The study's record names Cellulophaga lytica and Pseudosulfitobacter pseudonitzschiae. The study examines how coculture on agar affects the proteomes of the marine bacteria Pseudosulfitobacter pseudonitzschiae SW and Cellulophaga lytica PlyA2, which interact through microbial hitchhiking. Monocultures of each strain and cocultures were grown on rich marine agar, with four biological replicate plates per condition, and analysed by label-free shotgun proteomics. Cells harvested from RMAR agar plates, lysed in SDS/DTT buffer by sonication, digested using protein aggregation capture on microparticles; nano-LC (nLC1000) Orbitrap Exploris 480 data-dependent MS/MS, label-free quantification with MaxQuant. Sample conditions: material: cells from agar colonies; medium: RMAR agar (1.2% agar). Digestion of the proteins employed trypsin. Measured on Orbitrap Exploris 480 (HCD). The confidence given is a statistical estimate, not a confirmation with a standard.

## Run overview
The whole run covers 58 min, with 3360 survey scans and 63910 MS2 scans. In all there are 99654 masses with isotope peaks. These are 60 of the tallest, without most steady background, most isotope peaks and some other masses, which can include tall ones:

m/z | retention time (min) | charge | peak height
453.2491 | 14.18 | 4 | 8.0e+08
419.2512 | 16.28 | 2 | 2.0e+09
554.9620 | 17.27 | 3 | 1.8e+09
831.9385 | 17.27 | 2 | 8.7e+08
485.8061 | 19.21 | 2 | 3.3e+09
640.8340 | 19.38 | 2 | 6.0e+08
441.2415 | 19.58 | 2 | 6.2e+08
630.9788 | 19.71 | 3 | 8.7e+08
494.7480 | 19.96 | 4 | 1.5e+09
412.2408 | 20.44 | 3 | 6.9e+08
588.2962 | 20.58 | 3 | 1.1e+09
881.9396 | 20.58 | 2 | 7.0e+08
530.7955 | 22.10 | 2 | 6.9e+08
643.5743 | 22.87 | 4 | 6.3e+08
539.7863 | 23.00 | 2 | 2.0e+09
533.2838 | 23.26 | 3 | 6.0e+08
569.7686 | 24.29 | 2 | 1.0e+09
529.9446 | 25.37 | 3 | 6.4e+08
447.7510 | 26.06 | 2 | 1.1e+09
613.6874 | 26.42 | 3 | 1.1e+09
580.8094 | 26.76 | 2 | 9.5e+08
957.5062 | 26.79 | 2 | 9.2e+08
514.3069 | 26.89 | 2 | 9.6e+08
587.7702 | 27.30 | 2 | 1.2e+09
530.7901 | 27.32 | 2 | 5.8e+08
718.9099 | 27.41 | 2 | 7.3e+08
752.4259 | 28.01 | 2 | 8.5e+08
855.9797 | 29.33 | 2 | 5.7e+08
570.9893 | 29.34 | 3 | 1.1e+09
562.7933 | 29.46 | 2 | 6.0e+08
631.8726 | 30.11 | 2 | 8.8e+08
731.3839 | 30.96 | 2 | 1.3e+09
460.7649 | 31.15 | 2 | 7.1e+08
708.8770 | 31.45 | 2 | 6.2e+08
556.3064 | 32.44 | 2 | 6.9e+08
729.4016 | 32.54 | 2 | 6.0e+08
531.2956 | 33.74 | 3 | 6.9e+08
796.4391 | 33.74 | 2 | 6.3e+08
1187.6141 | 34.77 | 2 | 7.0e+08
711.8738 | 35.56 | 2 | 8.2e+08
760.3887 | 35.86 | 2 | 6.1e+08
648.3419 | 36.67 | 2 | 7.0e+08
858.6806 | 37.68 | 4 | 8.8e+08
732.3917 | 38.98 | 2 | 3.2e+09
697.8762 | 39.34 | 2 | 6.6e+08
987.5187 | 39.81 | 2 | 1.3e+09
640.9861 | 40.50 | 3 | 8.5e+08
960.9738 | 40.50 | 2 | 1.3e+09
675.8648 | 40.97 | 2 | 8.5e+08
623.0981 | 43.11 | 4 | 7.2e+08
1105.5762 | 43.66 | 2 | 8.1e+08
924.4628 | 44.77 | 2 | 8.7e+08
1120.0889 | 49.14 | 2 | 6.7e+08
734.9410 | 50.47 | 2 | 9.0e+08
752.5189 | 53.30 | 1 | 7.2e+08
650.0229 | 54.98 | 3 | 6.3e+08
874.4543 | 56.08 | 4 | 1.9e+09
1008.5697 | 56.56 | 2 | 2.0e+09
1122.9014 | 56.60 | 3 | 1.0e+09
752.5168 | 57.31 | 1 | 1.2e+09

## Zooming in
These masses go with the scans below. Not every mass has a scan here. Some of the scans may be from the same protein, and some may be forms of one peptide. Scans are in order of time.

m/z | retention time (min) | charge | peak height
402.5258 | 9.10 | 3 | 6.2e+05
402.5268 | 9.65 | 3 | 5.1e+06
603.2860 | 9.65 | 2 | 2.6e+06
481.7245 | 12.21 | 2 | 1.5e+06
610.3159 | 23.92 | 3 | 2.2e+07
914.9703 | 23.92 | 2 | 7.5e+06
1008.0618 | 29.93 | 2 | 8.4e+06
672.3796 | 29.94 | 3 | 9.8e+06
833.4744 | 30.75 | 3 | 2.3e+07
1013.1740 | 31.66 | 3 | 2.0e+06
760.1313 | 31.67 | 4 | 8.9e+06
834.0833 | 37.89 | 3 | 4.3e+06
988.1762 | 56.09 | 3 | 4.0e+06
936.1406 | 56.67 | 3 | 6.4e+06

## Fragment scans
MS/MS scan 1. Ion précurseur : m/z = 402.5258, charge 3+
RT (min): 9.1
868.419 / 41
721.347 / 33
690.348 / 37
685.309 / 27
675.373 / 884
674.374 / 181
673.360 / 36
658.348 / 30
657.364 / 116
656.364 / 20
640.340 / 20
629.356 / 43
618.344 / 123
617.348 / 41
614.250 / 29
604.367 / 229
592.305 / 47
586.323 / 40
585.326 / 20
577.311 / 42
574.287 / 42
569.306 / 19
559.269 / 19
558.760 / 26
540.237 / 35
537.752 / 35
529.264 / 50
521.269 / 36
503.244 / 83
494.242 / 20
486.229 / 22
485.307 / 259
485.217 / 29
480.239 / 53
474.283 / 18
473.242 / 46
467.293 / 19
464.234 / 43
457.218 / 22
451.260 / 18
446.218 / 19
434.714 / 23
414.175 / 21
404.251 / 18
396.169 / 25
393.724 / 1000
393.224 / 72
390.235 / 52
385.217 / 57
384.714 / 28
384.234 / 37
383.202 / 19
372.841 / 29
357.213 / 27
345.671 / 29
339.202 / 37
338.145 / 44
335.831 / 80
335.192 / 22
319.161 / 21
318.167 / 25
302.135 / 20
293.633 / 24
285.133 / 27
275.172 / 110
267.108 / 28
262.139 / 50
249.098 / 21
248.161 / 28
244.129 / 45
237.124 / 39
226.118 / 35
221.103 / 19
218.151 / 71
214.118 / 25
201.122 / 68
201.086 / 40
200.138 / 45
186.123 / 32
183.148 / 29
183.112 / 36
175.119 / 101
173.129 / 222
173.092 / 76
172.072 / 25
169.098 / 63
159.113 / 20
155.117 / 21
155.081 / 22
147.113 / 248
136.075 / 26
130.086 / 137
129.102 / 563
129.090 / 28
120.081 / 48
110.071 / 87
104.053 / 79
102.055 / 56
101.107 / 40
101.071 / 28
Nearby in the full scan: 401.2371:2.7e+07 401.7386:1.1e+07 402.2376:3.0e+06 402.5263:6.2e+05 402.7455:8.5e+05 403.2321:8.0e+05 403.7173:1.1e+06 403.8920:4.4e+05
ID: AEHFEAMKDK [secure, 99%]
Protein: Adenosylhomocysteinase (ahcY, F0RE81)
Marked peaks: y1 = 147.113; y2 = 262.139; y3 = 390.235; y4 = 521.269; y5 = 592.305; y6 = 721.347; y7 = 868.419; y7++ = 434.714; y8++ = 503.244; y8+++ = 335.831; b2 = 201.086; b3 = 338.145; b4 = 485.217; b5 = 614.250; y1-H2O = 129.102; y1-NH3 = 130.086; y2-H2O = 244.129; y8-H2O++ = 494.242; y9-H2O++ = 558.760; a2 = 173.092; a4 = 457.218; imm(K) = 101.107; imm(E) = 102.055; imm(M) = 104.053; imm(H) = 110.071; imm(F) = 120.081

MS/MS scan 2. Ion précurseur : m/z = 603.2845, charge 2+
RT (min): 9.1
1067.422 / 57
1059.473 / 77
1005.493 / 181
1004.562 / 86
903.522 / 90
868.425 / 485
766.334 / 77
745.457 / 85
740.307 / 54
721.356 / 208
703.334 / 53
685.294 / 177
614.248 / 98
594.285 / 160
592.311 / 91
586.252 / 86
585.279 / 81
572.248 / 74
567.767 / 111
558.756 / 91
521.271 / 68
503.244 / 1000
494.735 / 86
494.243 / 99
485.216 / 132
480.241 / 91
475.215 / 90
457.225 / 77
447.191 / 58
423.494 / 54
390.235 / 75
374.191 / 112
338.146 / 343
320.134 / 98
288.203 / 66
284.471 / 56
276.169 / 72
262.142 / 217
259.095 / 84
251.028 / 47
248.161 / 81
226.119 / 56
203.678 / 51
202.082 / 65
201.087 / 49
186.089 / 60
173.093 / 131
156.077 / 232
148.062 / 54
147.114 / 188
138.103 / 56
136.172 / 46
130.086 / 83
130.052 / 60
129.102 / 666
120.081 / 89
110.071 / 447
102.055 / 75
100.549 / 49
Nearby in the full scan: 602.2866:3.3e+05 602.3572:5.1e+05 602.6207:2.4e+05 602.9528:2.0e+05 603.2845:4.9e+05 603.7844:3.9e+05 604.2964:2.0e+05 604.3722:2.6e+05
The same neutral mass as scan 1, in a different charge state and at about the same time. The peaks in common include that scan's y1, y2, y3, y4, y5, y6, y7 and y8++.
ID: AEHFEAMKDK [secure, 99%]
Protein: Adenosylhomocysteinase (ahcY, F0RE81)
Marked peaks: y1 = 147.114; y2 = 262.142; y3 = 390.235; y4 = 521.271; y5 = 592.311; y6 = 721.356; y7 = 868.425; y8 = 1005.493; y8++ = 503.244; y9++ = 567.767; b2 = 201.087; b3 = 338.146; b4 = 485.216; b6 = 685.294; y1-H2O = 129.102; y1-NH3 = 130.086; y8-H2O++ = 494.243; y8-NH3++ = 494.735; y9-H2O++ = 558.756; b3-H2O = 320.134; a2 = 173.093; precursor-H2O++ = 594.285; imm(E) = 102.055; imm(H) = 110.071; imm(F) = 120.081

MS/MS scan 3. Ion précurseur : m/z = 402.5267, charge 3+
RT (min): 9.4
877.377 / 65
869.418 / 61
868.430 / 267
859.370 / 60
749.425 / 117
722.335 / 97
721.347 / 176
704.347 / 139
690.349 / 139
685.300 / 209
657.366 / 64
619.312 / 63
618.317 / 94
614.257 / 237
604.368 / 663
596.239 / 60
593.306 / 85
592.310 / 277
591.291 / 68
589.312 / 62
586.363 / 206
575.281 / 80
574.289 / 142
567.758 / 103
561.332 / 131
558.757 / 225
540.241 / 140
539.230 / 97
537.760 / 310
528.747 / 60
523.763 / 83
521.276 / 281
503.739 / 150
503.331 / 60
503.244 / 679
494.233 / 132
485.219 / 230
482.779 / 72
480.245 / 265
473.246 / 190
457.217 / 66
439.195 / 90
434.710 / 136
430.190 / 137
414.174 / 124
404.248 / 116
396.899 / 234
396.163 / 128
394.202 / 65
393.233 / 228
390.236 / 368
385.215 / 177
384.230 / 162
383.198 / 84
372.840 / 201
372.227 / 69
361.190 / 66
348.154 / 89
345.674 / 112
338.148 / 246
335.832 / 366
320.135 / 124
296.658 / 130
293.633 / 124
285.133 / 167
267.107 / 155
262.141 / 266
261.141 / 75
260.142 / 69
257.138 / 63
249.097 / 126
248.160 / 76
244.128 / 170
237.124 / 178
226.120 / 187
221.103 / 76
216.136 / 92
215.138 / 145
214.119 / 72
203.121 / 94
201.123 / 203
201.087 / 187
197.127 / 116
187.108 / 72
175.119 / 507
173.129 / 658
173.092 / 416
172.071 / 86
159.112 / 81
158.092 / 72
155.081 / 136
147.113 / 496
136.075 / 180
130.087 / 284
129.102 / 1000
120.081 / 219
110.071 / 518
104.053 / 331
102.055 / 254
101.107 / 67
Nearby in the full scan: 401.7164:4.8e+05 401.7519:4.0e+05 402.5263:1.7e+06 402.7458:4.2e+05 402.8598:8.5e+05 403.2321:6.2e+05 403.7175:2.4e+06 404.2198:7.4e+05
Same precursor as scan 1 and at about the same time. Recurring here: scan 1's y3, y4, y5, y6, y7, y7++, y8++ and y8+++.
ID: AEHFEAMKDK [secure, 99%]
Protein: Adenosylhomocysteinase (ahcY, F0RE81)
Marked peaks: y1 = 147.113; y2 = 262.141; y3 = 390.236; y4 = 521.276; y4++ = 261.141; y5 = 592.310; y5++ = 296.658; y6 = 721.347; y7 = 868.430; y7++ = 434.710; y8++ = 503.244; y8+++ = 335.832; y9++ = 567.758; b2 = 201.087; b3 = 338.148; b4 = 485.219; b5 = 614.257; b6 = 685.300; y1-H2O = 129.102; y1-NH3 = 130.087; y2-H2O = 244.128; y3-H2O = 372.227; y3-NH3++ = 187.108; y5-NH3 = 575.281; y8-H2O++ = 494.233; y9-H2O++ = 558.757; b3-H2O = 320.135; b5-H2O = 596.239; a2 = 173.092; a4 = 457.217; int(FEA) = 348.154; imm(K) = 101.107; imm(E) = 102.055; imm(M) = 104.053; imm(H) = 110.071; imm(F) = 120.081

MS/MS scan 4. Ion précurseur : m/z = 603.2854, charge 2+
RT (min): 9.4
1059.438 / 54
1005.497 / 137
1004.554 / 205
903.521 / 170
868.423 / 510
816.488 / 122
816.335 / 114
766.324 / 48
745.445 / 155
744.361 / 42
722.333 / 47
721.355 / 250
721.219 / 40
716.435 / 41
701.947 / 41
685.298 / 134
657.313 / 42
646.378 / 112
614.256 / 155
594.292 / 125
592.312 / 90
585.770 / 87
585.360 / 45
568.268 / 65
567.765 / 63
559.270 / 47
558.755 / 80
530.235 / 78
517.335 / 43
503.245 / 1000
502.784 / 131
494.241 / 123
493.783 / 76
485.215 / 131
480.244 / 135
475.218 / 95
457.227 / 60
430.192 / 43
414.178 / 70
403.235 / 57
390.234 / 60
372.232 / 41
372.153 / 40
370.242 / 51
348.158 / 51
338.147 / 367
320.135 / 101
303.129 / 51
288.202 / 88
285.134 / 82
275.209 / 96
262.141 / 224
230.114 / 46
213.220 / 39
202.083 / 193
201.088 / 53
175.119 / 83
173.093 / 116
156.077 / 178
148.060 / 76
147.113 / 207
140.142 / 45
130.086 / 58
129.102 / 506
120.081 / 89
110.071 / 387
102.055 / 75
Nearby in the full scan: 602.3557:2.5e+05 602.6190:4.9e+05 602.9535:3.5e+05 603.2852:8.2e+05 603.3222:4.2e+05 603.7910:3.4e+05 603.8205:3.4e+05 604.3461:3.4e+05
Same neutral mass as scan 1, at another charge and at about the same time. Shared peaks include that scan's b5, y1, y2, y3, y5, y6, y7 and y8++.
ID: AEHFEAMKDK [secure, 99%]
Protein: Adenosylhomocysteinase (ahcY, F0RE81)
Marked peaks: y1 = 147.113; y2 = 262.141; y3 = 390.234; y5 = 592.312; y6 = 721.355; y7 = 868.423; y8++ = 503.245; y9++ = 567.765; b2 = 201.088; b3 = 338.147; b4 = 485.215; b5 = 614.256; b6 = 685.298; b7 = 816.335; b9++ = 530.235; y1-H2O = 129.102; y1-NH3 = 130.086; y8-H2O++ = 494.241; y9-H2O++ = 558.755; b3-H2O = 320.135; a2 = 173.093; int(HF) = 285.134; int(FEA) = 348.158; int(EHF) = 414.178; imm(E) = 102.055; imm(H) = 110.071; imm(F) = 120.081; y9++ isotope = 568.268
Likely also present: SNTSAVEIEKK/2 at m/z 603.32, with b2 = 202.083; y2 = 275.209; b3 = 303.129; y4 = 517.335; y5 = 646.378; y6 = 745.445; y7 = 816.488; y8 = 903.521

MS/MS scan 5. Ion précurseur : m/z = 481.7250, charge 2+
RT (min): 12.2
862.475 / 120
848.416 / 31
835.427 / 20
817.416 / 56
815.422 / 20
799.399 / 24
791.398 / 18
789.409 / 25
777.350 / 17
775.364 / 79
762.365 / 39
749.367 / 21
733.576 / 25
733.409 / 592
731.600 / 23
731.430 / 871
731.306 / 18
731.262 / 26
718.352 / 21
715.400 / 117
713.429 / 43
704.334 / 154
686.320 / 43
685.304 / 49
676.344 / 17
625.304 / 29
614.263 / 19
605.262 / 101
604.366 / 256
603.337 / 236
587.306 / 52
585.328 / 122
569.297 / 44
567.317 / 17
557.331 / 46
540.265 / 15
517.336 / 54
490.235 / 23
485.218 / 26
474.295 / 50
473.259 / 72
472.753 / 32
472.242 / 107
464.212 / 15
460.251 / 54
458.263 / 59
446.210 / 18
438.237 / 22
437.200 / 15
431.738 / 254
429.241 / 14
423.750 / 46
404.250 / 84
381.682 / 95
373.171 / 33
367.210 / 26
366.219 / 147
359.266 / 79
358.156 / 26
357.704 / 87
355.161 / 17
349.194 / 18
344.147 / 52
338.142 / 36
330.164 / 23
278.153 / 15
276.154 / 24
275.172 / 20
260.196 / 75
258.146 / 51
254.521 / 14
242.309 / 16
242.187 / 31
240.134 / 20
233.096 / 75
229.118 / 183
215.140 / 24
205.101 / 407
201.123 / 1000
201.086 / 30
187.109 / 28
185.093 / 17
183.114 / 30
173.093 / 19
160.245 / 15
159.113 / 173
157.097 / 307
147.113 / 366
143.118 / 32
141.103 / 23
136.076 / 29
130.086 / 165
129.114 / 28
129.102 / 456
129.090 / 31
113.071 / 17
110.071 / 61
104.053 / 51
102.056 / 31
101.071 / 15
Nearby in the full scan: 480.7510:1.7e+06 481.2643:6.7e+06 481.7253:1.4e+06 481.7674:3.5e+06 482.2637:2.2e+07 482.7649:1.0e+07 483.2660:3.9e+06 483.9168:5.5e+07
Relative to scan 2, the neutral mass is about 243.12 Da lighter. Recurring here: that scan's b2, b3, b4, b6 and y1. Moved by the same mass, divided by the ion's charge: that scan's y4 to 278.153 (y2 here), y5 to 349.194 (y3 here), y7 to 625.304 (y5 here), y8 to 762.365 (y6 here), y8++ to 381.682 (y6++ here).
ID: AEHFEAMK [probable, 90%]
Protein: Adenosylhomocysteinase (ahcY, F0RE81)
Marked peaks: y1 = 147.113; y2 = 278.153; y3 = 349.194; y5 = 625.304; y6 = 762.365; y6++ = 381.682; y7++ = 446.210; b2 = 201.086; b3 = 338.142; b4 = 485.218; b5 = 614.263; b6 = 685.304; y1-H2O = 129.102; y1-NH3 = 130.086; y6-NH3++ = 373.171; y7-H2O++ = 437.200; a2 = 173.093; imm(E) = 102.056; imm(M) = 104.053; imm(H) = 110.071
Likely also present: TMKEDVLK/2 at m/z 482.26, with b2 = 233.096; y2 = 260.196; y3 = 359.266; y4 = 474.295; b4 = 490.235; y5 = 603.337; b5 = 605.262; b6 = 704.334; y6 = 731.430; b7 = 817.416; y7 = 862.475

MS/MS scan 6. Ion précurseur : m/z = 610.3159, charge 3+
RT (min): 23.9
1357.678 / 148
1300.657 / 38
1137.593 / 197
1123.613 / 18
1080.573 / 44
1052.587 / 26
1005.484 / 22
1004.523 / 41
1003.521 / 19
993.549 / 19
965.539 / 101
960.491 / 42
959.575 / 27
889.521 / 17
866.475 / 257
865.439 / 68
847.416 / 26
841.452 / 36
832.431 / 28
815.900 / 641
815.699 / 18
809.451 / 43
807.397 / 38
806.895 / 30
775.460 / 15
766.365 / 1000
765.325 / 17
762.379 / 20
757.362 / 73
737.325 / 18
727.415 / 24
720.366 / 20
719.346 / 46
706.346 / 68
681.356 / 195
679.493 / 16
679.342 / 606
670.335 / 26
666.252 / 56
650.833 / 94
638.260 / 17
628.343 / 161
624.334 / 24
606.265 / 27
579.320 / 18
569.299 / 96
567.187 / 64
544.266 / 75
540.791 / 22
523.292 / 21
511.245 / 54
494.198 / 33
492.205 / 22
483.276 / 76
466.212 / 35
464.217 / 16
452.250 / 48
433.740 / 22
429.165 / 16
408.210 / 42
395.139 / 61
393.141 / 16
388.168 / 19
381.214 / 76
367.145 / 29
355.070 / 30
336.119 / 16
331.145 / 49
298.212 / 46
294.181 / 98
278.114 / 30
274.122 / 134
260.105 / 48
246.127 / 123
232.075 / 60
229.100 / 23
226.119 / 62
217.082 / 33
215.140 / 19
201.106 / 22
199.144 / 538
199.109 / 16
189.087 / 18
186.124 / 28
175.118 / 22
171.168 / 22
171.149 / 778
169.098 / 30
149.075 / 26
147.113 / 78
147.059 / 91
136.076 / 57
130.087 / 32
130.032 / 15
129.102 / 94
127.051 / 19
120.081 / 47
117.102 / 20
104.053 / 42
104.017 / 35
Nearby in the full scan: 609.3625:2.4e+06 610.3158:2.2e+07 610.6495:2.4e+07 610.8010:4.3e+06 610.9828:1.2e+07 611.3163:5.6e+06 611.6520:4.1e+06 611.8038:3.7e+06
ID: VVVC[+71.0371]GYGDVGKGTAASFK [probable, 90%]
Protein: Adenosylhomocysteinase (ahcY, F0RE81)
Marked peaks: y1 = 147.113; y2 = 294.181; y3 = 381.214; y4 = 452.250; y5 = 523.292; y6 = 624.334; y7 = 681.356; y8 = 809.451; y9 = 866.475; y9++ = 433.740; y10 = 965.539; y10++ = 483.276; y11 = 1080.573; y11++ = 540.791; y12 = 1137.593; y12++ = 569.299; y13 = 1300.657; y13++ = 650.833; y14 = 1357.678; y14++ = 679.342; y15++ = 766.365; y15+++ = 511.245; y16++ = 815.900; y16+++ = 544.266; y17++ = 865.439; b2 = 199.144; b3 = 298.212; y1-H2O = 129.102; y1-NH3 = 130.087; y14-H2O++ = 670.335; y15-H2O++ = 757.362; y16-H2O++ = 806.895; a2 = 171.149; int(GK) = 186.124; int(C[+71.0371]G) = 232.075; int(VC[+71.0371]-CO) = 246.127; int(VC[+71.0371]) = 274.122; int(GYG) = 278.114; int(VC[+71.0371]G) = 331.145; int(YGD) = 336.119; int(GYGD) = 393.141; int(C[+71.0371]GY) = 395.139; imm(F) = 120.081; imm(Y) = 136.076; y16-H2O++ isotope = 807.397

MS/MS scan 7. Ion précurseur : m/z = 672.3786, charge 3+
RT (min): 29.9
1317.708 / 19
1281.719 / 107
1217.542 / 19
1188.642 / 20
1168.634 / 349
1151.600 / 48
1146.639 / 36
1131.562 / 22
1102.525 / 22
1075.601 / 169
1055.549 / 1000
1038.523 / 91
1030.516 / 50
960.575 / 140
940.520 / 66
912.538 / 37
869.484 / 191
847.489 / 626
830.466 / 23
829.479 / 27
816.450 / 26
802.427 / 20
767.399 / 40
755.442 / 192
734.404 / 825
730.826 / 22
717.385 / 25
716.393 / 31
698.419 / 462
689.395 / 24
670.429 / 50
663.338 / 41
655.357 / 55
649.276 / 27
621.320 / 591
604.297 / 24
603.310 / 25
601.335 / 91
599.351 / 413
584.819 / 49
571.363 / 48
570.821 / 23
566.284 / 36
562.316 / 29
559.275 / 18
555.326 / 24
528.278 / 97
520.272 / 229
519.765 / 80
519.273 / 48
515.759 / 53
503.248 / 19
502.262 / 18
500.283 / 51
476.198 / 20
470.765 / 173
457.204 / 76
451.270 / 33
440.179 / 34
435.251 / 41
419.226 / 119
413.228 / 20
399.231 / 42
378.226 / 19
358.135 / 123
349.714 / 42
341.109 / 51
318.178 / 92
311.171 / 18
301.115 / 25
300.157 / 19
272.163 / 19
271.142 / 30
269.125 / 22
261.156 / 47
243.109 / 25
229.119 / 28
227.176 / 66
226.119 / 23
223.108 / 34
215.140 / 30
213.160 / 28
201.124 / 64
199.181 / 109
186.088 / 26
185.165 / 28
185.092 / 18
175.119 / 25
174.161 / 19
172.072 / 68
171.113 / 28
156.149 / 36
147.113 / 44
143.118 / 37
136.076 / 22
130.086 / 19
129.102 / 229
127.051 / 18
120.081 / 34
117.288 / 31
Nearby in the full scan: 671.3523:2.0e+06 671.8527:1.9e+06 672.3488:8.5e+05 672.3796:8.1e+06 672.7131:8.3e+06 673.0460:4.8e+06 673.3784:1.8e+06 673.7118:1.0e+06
ID: RLETVVGNADIIITTTGNK [secure, 99%]
Protein: Adenosylhomocysteinase (ahcY, F0RE81)
Marked peaks: y1 = 147.113; y2 = 261.156; y3 = 318.178; y4 = 419.226; y5 = 520.272; y6 = 621.320; y7 = 734.404; y8 = 847.489; y9 = 960.575; y10 = 1075.601; y11 = 1146.639; y13 = 1317.708; b3 = 399.231; b4 = 500.283; b5 = 599.351; b6 = 698.419; b6++ = 349.714; b7 = 755.442; b7++ = 378.226; b8 = 869.484; b9 = 940.520; b9++ = 470.765; b10 = 1055.549; b10++ = 528.278; b11 = 1168.634; b11++ = 584.819; b12 = 1281.719; y1-H2O = 129.102; y1-NH3 = 130.086; y5-H2O = 502.262; y5-NH3 = 503.248; y6-H2O = 603.310; y6-NH3 = 604.297; y7-H2O = 716.393; y7-NH3 = 717.385; y8-H2O = 829.479; y8-NH3 = 830.466; b10-NH3 = 1038.523; b10-H2O++ = 519.273; b10-NH3++ = 519.765; b11-NH3 = 1151.600; b13-NH3++ = 689.395; a6 = 670.429; int(GN) = 172.072; int(NA) = 186.088; int(II-CO) = 199.181; int(TV) = 201.124; int(IT) = 215.140; int(II) = 227.176; int(DI) = 229.119; int(GNA) = 243.109; int(VGN) = 271.142; int(ADI) = 300.157; int(NAD) = 301.115; int(GNAD) = 358.135

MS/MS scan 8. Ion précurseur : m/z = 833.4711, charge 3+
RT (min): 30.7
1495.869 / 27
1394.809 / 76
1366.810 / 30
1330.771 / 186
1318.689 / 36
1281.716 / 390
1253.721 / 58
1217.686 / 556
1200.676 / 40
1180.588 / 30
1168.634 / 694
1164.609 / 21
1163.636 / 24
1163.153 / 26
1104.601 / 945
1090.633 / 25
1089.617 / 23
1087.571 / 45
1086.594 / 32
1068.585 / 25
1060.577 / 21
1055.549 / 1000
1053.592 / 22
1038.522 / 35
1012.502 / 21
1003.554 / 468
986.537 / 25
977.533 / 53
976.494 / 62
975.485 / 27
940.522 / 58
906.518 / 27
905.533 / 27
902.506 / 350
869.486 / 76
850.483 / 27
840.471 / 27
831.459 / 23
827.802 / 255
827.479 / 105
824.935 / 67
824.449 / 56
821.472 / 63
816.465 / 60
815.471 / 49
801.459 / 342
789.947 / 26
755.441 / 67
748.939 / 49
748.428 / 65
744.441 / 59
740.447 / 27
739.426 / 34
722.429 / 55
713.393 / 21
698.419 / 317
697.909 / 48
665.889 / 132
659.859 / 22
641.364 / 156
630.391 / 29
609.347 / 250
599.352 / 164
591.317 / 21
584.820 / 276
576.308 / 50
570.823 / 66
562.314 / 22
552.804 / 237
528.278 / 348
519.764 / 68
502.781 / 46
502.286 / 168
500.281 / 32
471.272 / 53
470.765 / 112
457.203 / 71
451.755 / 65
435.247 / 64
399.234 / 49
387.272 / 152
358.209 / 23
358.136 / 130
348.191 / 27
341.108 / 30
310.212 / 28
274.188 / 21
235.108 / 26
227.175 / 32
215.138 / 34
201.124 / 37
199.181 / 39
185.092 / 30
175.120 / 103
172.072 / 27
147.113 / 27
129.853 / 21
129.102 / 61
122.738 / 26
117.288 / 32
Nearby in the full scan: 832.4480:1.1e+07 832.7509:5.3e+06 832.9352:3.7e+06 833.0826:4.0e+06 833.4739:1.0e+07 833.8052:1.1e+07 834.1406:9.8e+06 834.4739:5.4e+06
Against scan 7, this peptide measures about 483.28 Da heavier. Shared peaks include scan 7's b8, b9, b9++, b10, b10++, b11, b11++ and b12. Shifted by that mass: that scan's y1 to 630.391 (y5 here), y2 to 744.441 (y6 here), y3 to 801.459 (y7 here), y4 to 902.506 (y8 here), y5 to 1003.554 (y9 here).
ID: RLETVVGNADIIITTTGNKDIVR [secure, 99%]
Protein: Adenosylhomocysteinase (ahcY, F0RE81)
Marked peaks: y1 = 175.120; y2 = 274.188; y3 = 387.272; y5 = 630.391; y6 = 744.441; y7 = 801.459; y8 = 902.506; y8++ = 451.755; y9 = 1003.554; y9++ = 502.286; y10 = 1104.601; y10++ = 552.804; y11 = 1217.686; y11++ = 609.347; y12 = 1330.771; y12++ = 665.889; y13++ = 722.429; y15++ = 815.471; b3 = 399.234; b4 = 500.281; b5 = 599.352; b6 = 698.419; b7 = 755.441; b8 = 869.486; b8++ = 435.247; b9 = 940.522; b9++ = 470.765; b10 = 1055.549; b10++ = 528.278; b11 = 1168.634; b11++ = 584.820; b12 = 1281.716; b12++ = 641.364; b13 = 1394.809; b13++ = 697.909; b14++ = 748.428; y9-NH3 = 986.537; y10-H2O = 1086.594; y10-NH3 = 1087.571; b10-NH3 = 1038.522; b10-NH3++ = 519.764; b11-NH3++ = 576.308; b14-H2O++ = 739.426; b15-H2O++ = 789.947; b16-H2O++ = 840.471; a12 = 1253.721; a13 = 1366.810; precursor-NH3+++ = 827.802; int(GN) = 172.072; int(II-CO) = 199.181; int(TV) = 201.124; int(IT) = 215.138; int(II) = 227.175; int(GNAD) = 358.136

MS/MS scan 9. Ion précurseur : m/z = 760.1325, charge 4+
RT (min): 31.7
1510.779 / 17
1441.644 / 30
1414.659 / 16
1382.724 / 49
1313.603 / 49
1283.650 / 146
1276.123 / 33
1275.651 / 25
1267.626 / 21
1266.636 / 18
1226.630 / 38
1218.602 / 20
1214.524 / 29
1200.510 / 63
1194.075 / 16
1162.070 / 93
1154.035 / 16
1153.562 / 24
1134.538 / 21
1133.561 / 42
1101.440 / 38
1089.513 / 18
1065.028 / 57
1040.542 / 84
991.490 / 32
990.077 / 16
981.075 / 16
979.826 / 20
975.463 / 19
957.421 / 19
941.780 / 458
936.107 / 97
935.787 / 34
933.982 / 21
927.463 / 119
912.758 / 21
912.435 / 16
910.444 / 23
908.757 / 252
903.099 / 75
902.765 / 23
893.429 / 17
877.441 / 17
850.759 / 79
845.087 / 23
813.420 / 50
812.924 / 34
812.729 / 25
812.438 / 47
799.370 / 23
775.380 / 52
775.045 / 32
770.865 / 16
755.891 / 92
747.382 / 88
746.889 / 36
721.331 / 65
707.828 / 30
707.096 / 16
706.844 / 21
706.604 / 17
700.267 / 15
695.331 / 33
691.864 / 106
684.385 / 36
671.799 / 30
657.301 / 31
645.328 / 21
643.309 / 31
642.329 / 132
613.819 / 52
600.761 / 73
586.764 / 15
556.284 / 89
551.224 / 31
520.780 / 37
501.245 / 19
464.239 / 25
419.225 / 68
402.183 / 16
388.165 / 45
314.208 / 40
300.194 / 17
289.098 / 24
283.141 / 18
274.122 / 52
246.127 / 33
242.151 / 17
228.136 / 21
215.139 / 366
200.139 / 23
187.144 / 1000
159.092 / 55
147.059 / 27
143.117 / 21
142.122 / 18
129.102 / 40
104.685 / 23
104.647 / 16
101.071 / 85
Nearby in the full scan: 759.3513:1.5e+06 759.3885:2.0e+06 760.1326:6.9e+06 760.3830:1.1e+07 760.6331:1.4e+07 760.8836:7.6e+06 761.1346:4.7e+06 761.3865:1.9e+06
ID: TIVC[+71.0371]NIGHFDNEIQVGWLNEKHGNTK [probable, 90%]
Protein: Adenosylhomocysteinase (ahcY, F0RE81)
Marked peaks: y4 = 419.225; y5 = 556.284; y6 = 684.385; y7 = 813.420; y8 = 927.463; y8++ = 464.239; y9 = 1040.542; y9++ = 520.780; y10 = 1226.630; y10++ = 613.819; y11 = 1283.650; y11++ = 642.329; y12 = 1382.724; y12++ = 691.864; y13 = 1510.779; y13++ = 755.891; y14++ = 812.438; y16++ = 933.982; y17++ = 991.490; y18++ = 1065.028; y19++ = 1133.561; y20++ = 1162.070; y20+++ = 775.045; y21++ = 1218.602; y21+++ = 812.729; y22++ = 1275.651; y22+++ = 850.759; y23+++ = 908.757; y24+++ = 941.780; b2 = 215.139; b3 = 314.208; b11++ = 643.309; b12 = 1414.659; b12++ = 707.828; y1-H2O = 129.102; y8-NH3 = 910.444; y11-NH3 = 1266.636; y13-H2O++ = 746.889; y13-NH3++ = 747.382; b10-H2O = 1153.562; a2 = 187.144; int(NI-CO) = 200.139; int(NI) = 228.136; int(IQ) = 242.151; int(VC[+71.0371]-CO) = 246.127; int(VC[+71.0371]) = 274.122; int(C[+71.0371]N) = 289.098; int(VC[+71.0371]N) = 388.165; int(C[+71.0371]NI) = 402.183; imm(Q) = 101.071; imm(W) = 159.092; y20+++ isotope = 775.380

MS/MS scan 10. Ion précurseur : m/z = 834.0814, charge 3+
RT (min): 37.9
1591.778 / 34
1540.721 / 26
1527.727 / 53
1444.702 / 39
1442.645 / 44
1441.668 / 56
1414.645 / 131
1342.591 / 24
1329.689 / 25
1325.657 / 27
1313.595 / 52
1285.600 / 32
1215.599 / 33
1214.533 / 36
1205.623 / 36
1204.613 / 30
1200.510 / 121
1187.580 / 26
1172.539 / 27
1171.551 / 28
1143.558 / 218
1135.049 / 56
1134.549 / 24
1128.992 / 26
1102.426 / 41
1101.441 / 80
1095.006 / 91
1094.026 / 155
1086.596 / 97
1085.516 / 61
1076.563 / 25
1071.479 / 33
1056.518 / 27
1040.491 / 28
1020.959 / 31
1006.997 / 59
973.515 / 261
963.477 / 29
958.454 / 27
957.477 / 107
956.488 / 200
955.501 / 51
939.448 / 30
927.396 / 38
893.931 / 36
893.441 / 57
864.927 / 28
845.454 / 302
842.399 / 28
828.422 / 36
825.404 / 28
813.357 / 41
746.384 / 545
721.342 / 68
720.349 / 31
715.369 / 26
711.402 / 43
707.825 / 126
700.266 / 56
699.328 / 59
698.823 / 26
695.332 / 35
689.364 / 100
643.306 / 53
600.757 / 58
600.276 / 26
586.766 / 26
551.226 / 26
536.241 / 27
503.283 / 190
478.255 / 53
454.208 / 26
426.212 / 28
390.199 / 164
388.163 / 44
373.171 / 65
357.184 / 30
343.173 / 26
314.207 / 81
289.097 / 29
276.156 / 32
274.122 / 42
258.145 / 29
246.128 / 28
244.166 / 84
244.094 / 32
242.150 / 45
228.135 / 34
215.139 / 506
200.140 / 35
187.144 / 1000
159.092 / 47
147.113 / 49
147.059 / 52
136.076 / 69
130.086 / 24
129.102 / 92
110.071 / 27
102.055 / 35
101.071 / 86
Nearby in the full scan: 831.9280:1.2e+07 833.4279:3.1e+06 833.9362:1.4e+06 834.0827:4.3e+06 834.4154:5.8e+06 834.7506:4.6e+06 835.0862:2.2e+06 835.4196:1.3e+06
Compared with scan 9, this peptide measures about 537.28 Da lighter. Recurring here: that scan's b2, b3, b11++, b12 and b12++. Shifted by that mass: that scan's y6 to 147.113 (y1 here), y10 to 689.364 (y5 here), y11 to 746.384 (y6 here), y12 to 845.454 (y7 here), y13 to 973.515 (y8 here).
ID: TIVC[+71.0371]NIGHFDNEIQVGWLNEK [probable, 90%]
Protein: Adenosylhomocysteinase (ahcY, F0RE81)
Marked peaks: y1 = 147.113; y2 = 276.156; y3 = 390.199; y4 = 503.283; y5 = 689.364; y6 = 746.384; y7 = 845.454; y8 = 973.515; y9 = 1086.596; y11 = 1329.689; y12 = 1444.702; y13 = 1591.778; y14++ = 864.927; y15++ = 893.441; y17++ = 1006.997; y18++ = 1094.026; y19++ = 1143.558; b2 = 215.139; b3 = 314.207; b10 = 1171.551; b11 = 1285.600; b11++ = 643.306; b12 = 1414.645; b12++ = 707.825; b13 = 1527.727; y1-H2O = 129.102; y1-NH3 = 130.086; y2-H2O = 258.145; y3-NH3 = 373.171; y8-H2O = 955.501; y8-NH3 = 956.488; y8-H2O++ = 478.255; y18-NH3++ = 1085.516; y19-H2O++ = 1134.549; y19-NH3++ = 1135.049; b12-H2O++ = 698.823; a2 = 187.144; int(NI-CO) = 200.140; int(NI) = 228.135; int(IQ) = 242.150; int(NE) = 244.094; int(VC[+71.0371]-CO) = 246.128; int(VC[+71.0371]) = 274.122; int(C[+71.0371]N) = 289.097; int(VC[+71.0371]N) = 388.163; imm(Q) = 101.071; imm(E) = 102.055; imm(H) = 110.071; imm(W) = 159.092

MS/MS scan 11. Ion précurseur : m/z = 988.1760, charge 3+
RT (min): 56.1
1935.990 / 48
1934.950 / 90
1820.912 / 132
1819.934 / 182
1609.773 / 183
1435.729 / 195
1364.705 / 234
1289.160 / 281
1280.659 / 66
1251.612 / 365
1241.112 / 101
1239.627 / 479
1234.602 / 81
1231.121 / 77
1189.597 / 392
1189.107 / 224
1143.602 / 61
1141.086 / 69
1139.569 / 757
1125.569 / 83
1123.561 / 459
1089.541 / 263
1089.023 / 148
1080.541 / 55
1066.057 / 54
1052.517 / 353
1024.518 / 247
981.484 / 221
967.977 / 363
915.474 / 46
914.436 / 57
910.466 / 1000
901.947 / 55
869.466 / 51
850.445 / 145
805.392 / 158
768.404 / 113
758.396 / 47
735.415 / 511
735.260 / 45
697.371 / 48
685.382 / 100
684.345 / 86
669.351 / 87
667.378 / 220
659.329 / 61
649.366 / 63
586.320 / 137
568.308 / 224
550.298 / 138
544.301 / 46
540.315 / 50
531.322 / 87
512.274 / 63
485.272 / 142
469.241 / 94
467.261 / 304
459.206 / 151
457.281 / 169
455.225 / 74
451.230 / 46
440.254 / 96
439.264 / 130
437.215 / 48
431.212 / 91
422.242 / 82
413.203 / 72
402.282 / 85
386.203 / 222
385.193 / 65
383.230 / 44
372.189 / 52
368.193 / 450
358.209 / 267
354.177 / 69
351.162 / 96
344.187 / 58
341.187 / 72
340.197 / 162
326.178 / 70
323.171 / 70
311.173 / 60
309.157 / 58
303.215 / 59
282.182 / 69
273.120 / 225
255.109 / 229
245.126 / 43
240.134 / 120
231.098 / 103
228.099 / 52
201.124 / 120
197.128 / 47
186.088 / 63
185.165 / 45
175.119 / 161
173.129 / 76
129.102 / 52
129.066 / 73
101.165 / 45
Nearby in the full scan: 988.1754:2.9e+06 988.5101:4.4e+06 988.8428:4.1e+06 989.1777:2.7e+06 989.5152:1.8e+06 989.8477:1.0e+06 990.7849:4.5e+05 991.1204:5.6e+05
ID: GAGSIVTVTEIDPIC[+71.0371]ALQAAMDGFEVKR [probable, 90%]
Protein: Adenosylhomocysteinase (ahcY, F0RE81)
Marked peaks: y1 = 175.119; y2 = 303.215; y3 = 402.282; y4 = 531.322; y6 = 735.415; y7 = 850.445; y8 = 981.484; y9 = 1052.517; y10 = 1123.561; y11 = 1251.612; y12 = 1364.705; y13 = 1435.729; y14 = 1609.773; y14++ = 805.392; y16 = 1819.934; y16++ = 910.466; y17 = 1934.950; y17++ = 967.977; y18++ = 1024.518; y19++ = 1089.023; y20++ = 1139.569; y21++ = 1189.107; y22++ = 1239.627; y23++ = 1289.160; b2 = 129.066; b3 = 186.088; b4 = 273.120; b5 = 386.203; b6 = 485.272; b7 = 586.320; b8 = 685.382; b10 = 915.474; b12 = 1143.602; y11-NH3 = 1234.602; y16-NH3++ = 901.947; y19-NH3++ = 1080.541; y22-NH3++ = 1231.121; y23-NH3++ = 1280.659; b4-H2O = 255.109; b5-H2O = 368.193; b6-H2O = 467.261; b7-H2O = 568.308; b8-H2O = 667.378; b12-H2O = 1125.569; a4 = 245.126; a5 = 358.209; int(SI-CO) = 173.129; int(SI) = 201.124; int(TE) = 231.098; int(PIC[+71.0371]) = 385.193; int(TVTE) = 431.212; int(TEID) = 459.206; int(PIC[+71.0371]ALQ) = 697.371

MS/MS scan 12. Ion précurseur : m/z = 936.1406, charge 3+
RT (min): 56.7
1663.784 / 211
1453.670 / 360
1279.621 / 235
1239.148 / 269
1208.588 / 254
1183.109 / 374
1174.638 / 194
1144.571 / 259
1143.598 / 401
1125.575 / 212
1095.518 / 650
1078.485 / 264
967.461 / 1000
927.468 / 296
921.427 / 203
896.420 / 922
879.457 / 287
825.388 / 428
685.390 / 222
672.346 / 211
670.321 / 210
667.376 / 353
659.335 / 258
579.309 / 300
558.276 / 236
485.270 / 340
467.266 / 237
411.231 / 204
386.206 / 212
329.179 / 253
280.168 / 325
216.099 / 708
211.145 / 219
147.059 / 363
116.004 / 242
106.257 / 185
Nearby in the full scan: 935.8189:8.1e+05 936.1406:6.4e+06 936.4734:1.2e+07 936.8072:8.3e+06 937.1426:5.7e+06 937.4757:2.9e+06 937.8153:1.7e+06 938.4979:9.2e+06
Relative to scan 11, this peptide measures about 156.11 Da lighter. The peaks in common include scan 11's b5, b6, b8 and b12. Moved by the same mass: that scan's y6 to 579.309 (y5 here), y8 to 825.388 (y7 here), y9 to 896.420 (y8 here), y10 to 967.461 (y9 here), y11 to 1095.518 (y10 here).
ID: GAGSIVTVTEIDPIC[+71.0371]ALQAAMDGFEVK [probable, 90%]
Protein: Adenosylhomocysteinase (ahcY, F0RE81)
Marked peaks: y5 = 579.309; y7 = 825.388; y8 = 896.420; y9 = 967.461; y10 = 1095.518; y11 = 1208.588; y12 = 1279.621; y13 = 1453.670; b5 = 386.206; b6 = 485.270; b8 = 685.390; b12 = 1143.598; y10-NH3 = 1078.485; b6-H2O = 467.266; b8-H2O = 667.376; b12-H2O = 1125.575; int(PI) = 211.145; int(AGS) = 216.099

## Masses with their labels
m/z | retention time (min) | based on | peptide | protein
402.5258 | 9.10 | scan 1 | AEHFEAMKDK | ahcY
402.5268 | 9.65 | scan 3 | AEHFEAMKDK | ahcY
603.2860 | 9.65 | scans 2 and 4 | AEHFEAMKDK | ahcY
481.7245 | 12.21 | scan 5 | AEHFEAMK | ahcY
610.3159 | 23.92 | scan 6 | VVVC[+71.0371]GYGDVGKGTAASFK | ahcY
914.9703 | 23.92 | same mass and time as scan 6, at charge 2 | VVVC[+71.0371]GYGDVGKGTAASFK | ahcY
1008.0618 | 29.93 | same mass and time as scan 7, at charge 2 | RLETVVGNADIIITTTGNK | ahcY
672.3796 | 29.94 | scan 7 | RLETVVGNADIIITTTGNK | ahcY
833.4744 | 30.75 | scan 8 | RLETVVGNADIIITTTGNKDIVR | ahcY
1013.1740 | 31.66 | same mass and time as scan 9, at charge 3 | TIVC[+71.0371]NIGHFDNEIQVGWLNEKHGNTK | ahcY
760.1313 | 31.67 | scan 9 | TIVC[+71.0371]NIGHFDNEIQVGWLNEKHGNTK | ahcY
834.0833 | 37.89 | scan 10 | TIVC[+71.0371]NIGHFDNEIQVGWLNEK | ahcY
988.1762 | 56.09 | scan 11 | GAGSIVTVTEIDPIC[+71.0371]ALQAAMDGFEVKR | ahcY
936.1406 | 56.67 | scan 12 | GAGSIVTVTEIDPIC[+71.0371]ALQAAMDGFEVK | ahcY

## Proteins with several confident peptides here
- Scans 1, 2, 3, 4, 5, 6, 7, 8, 9, 10, 11 and 12: 9 peptides of Adenosylhomocysteinase (ahcY, F0RE81). These scans cover residues 222-325 of its 438 residues.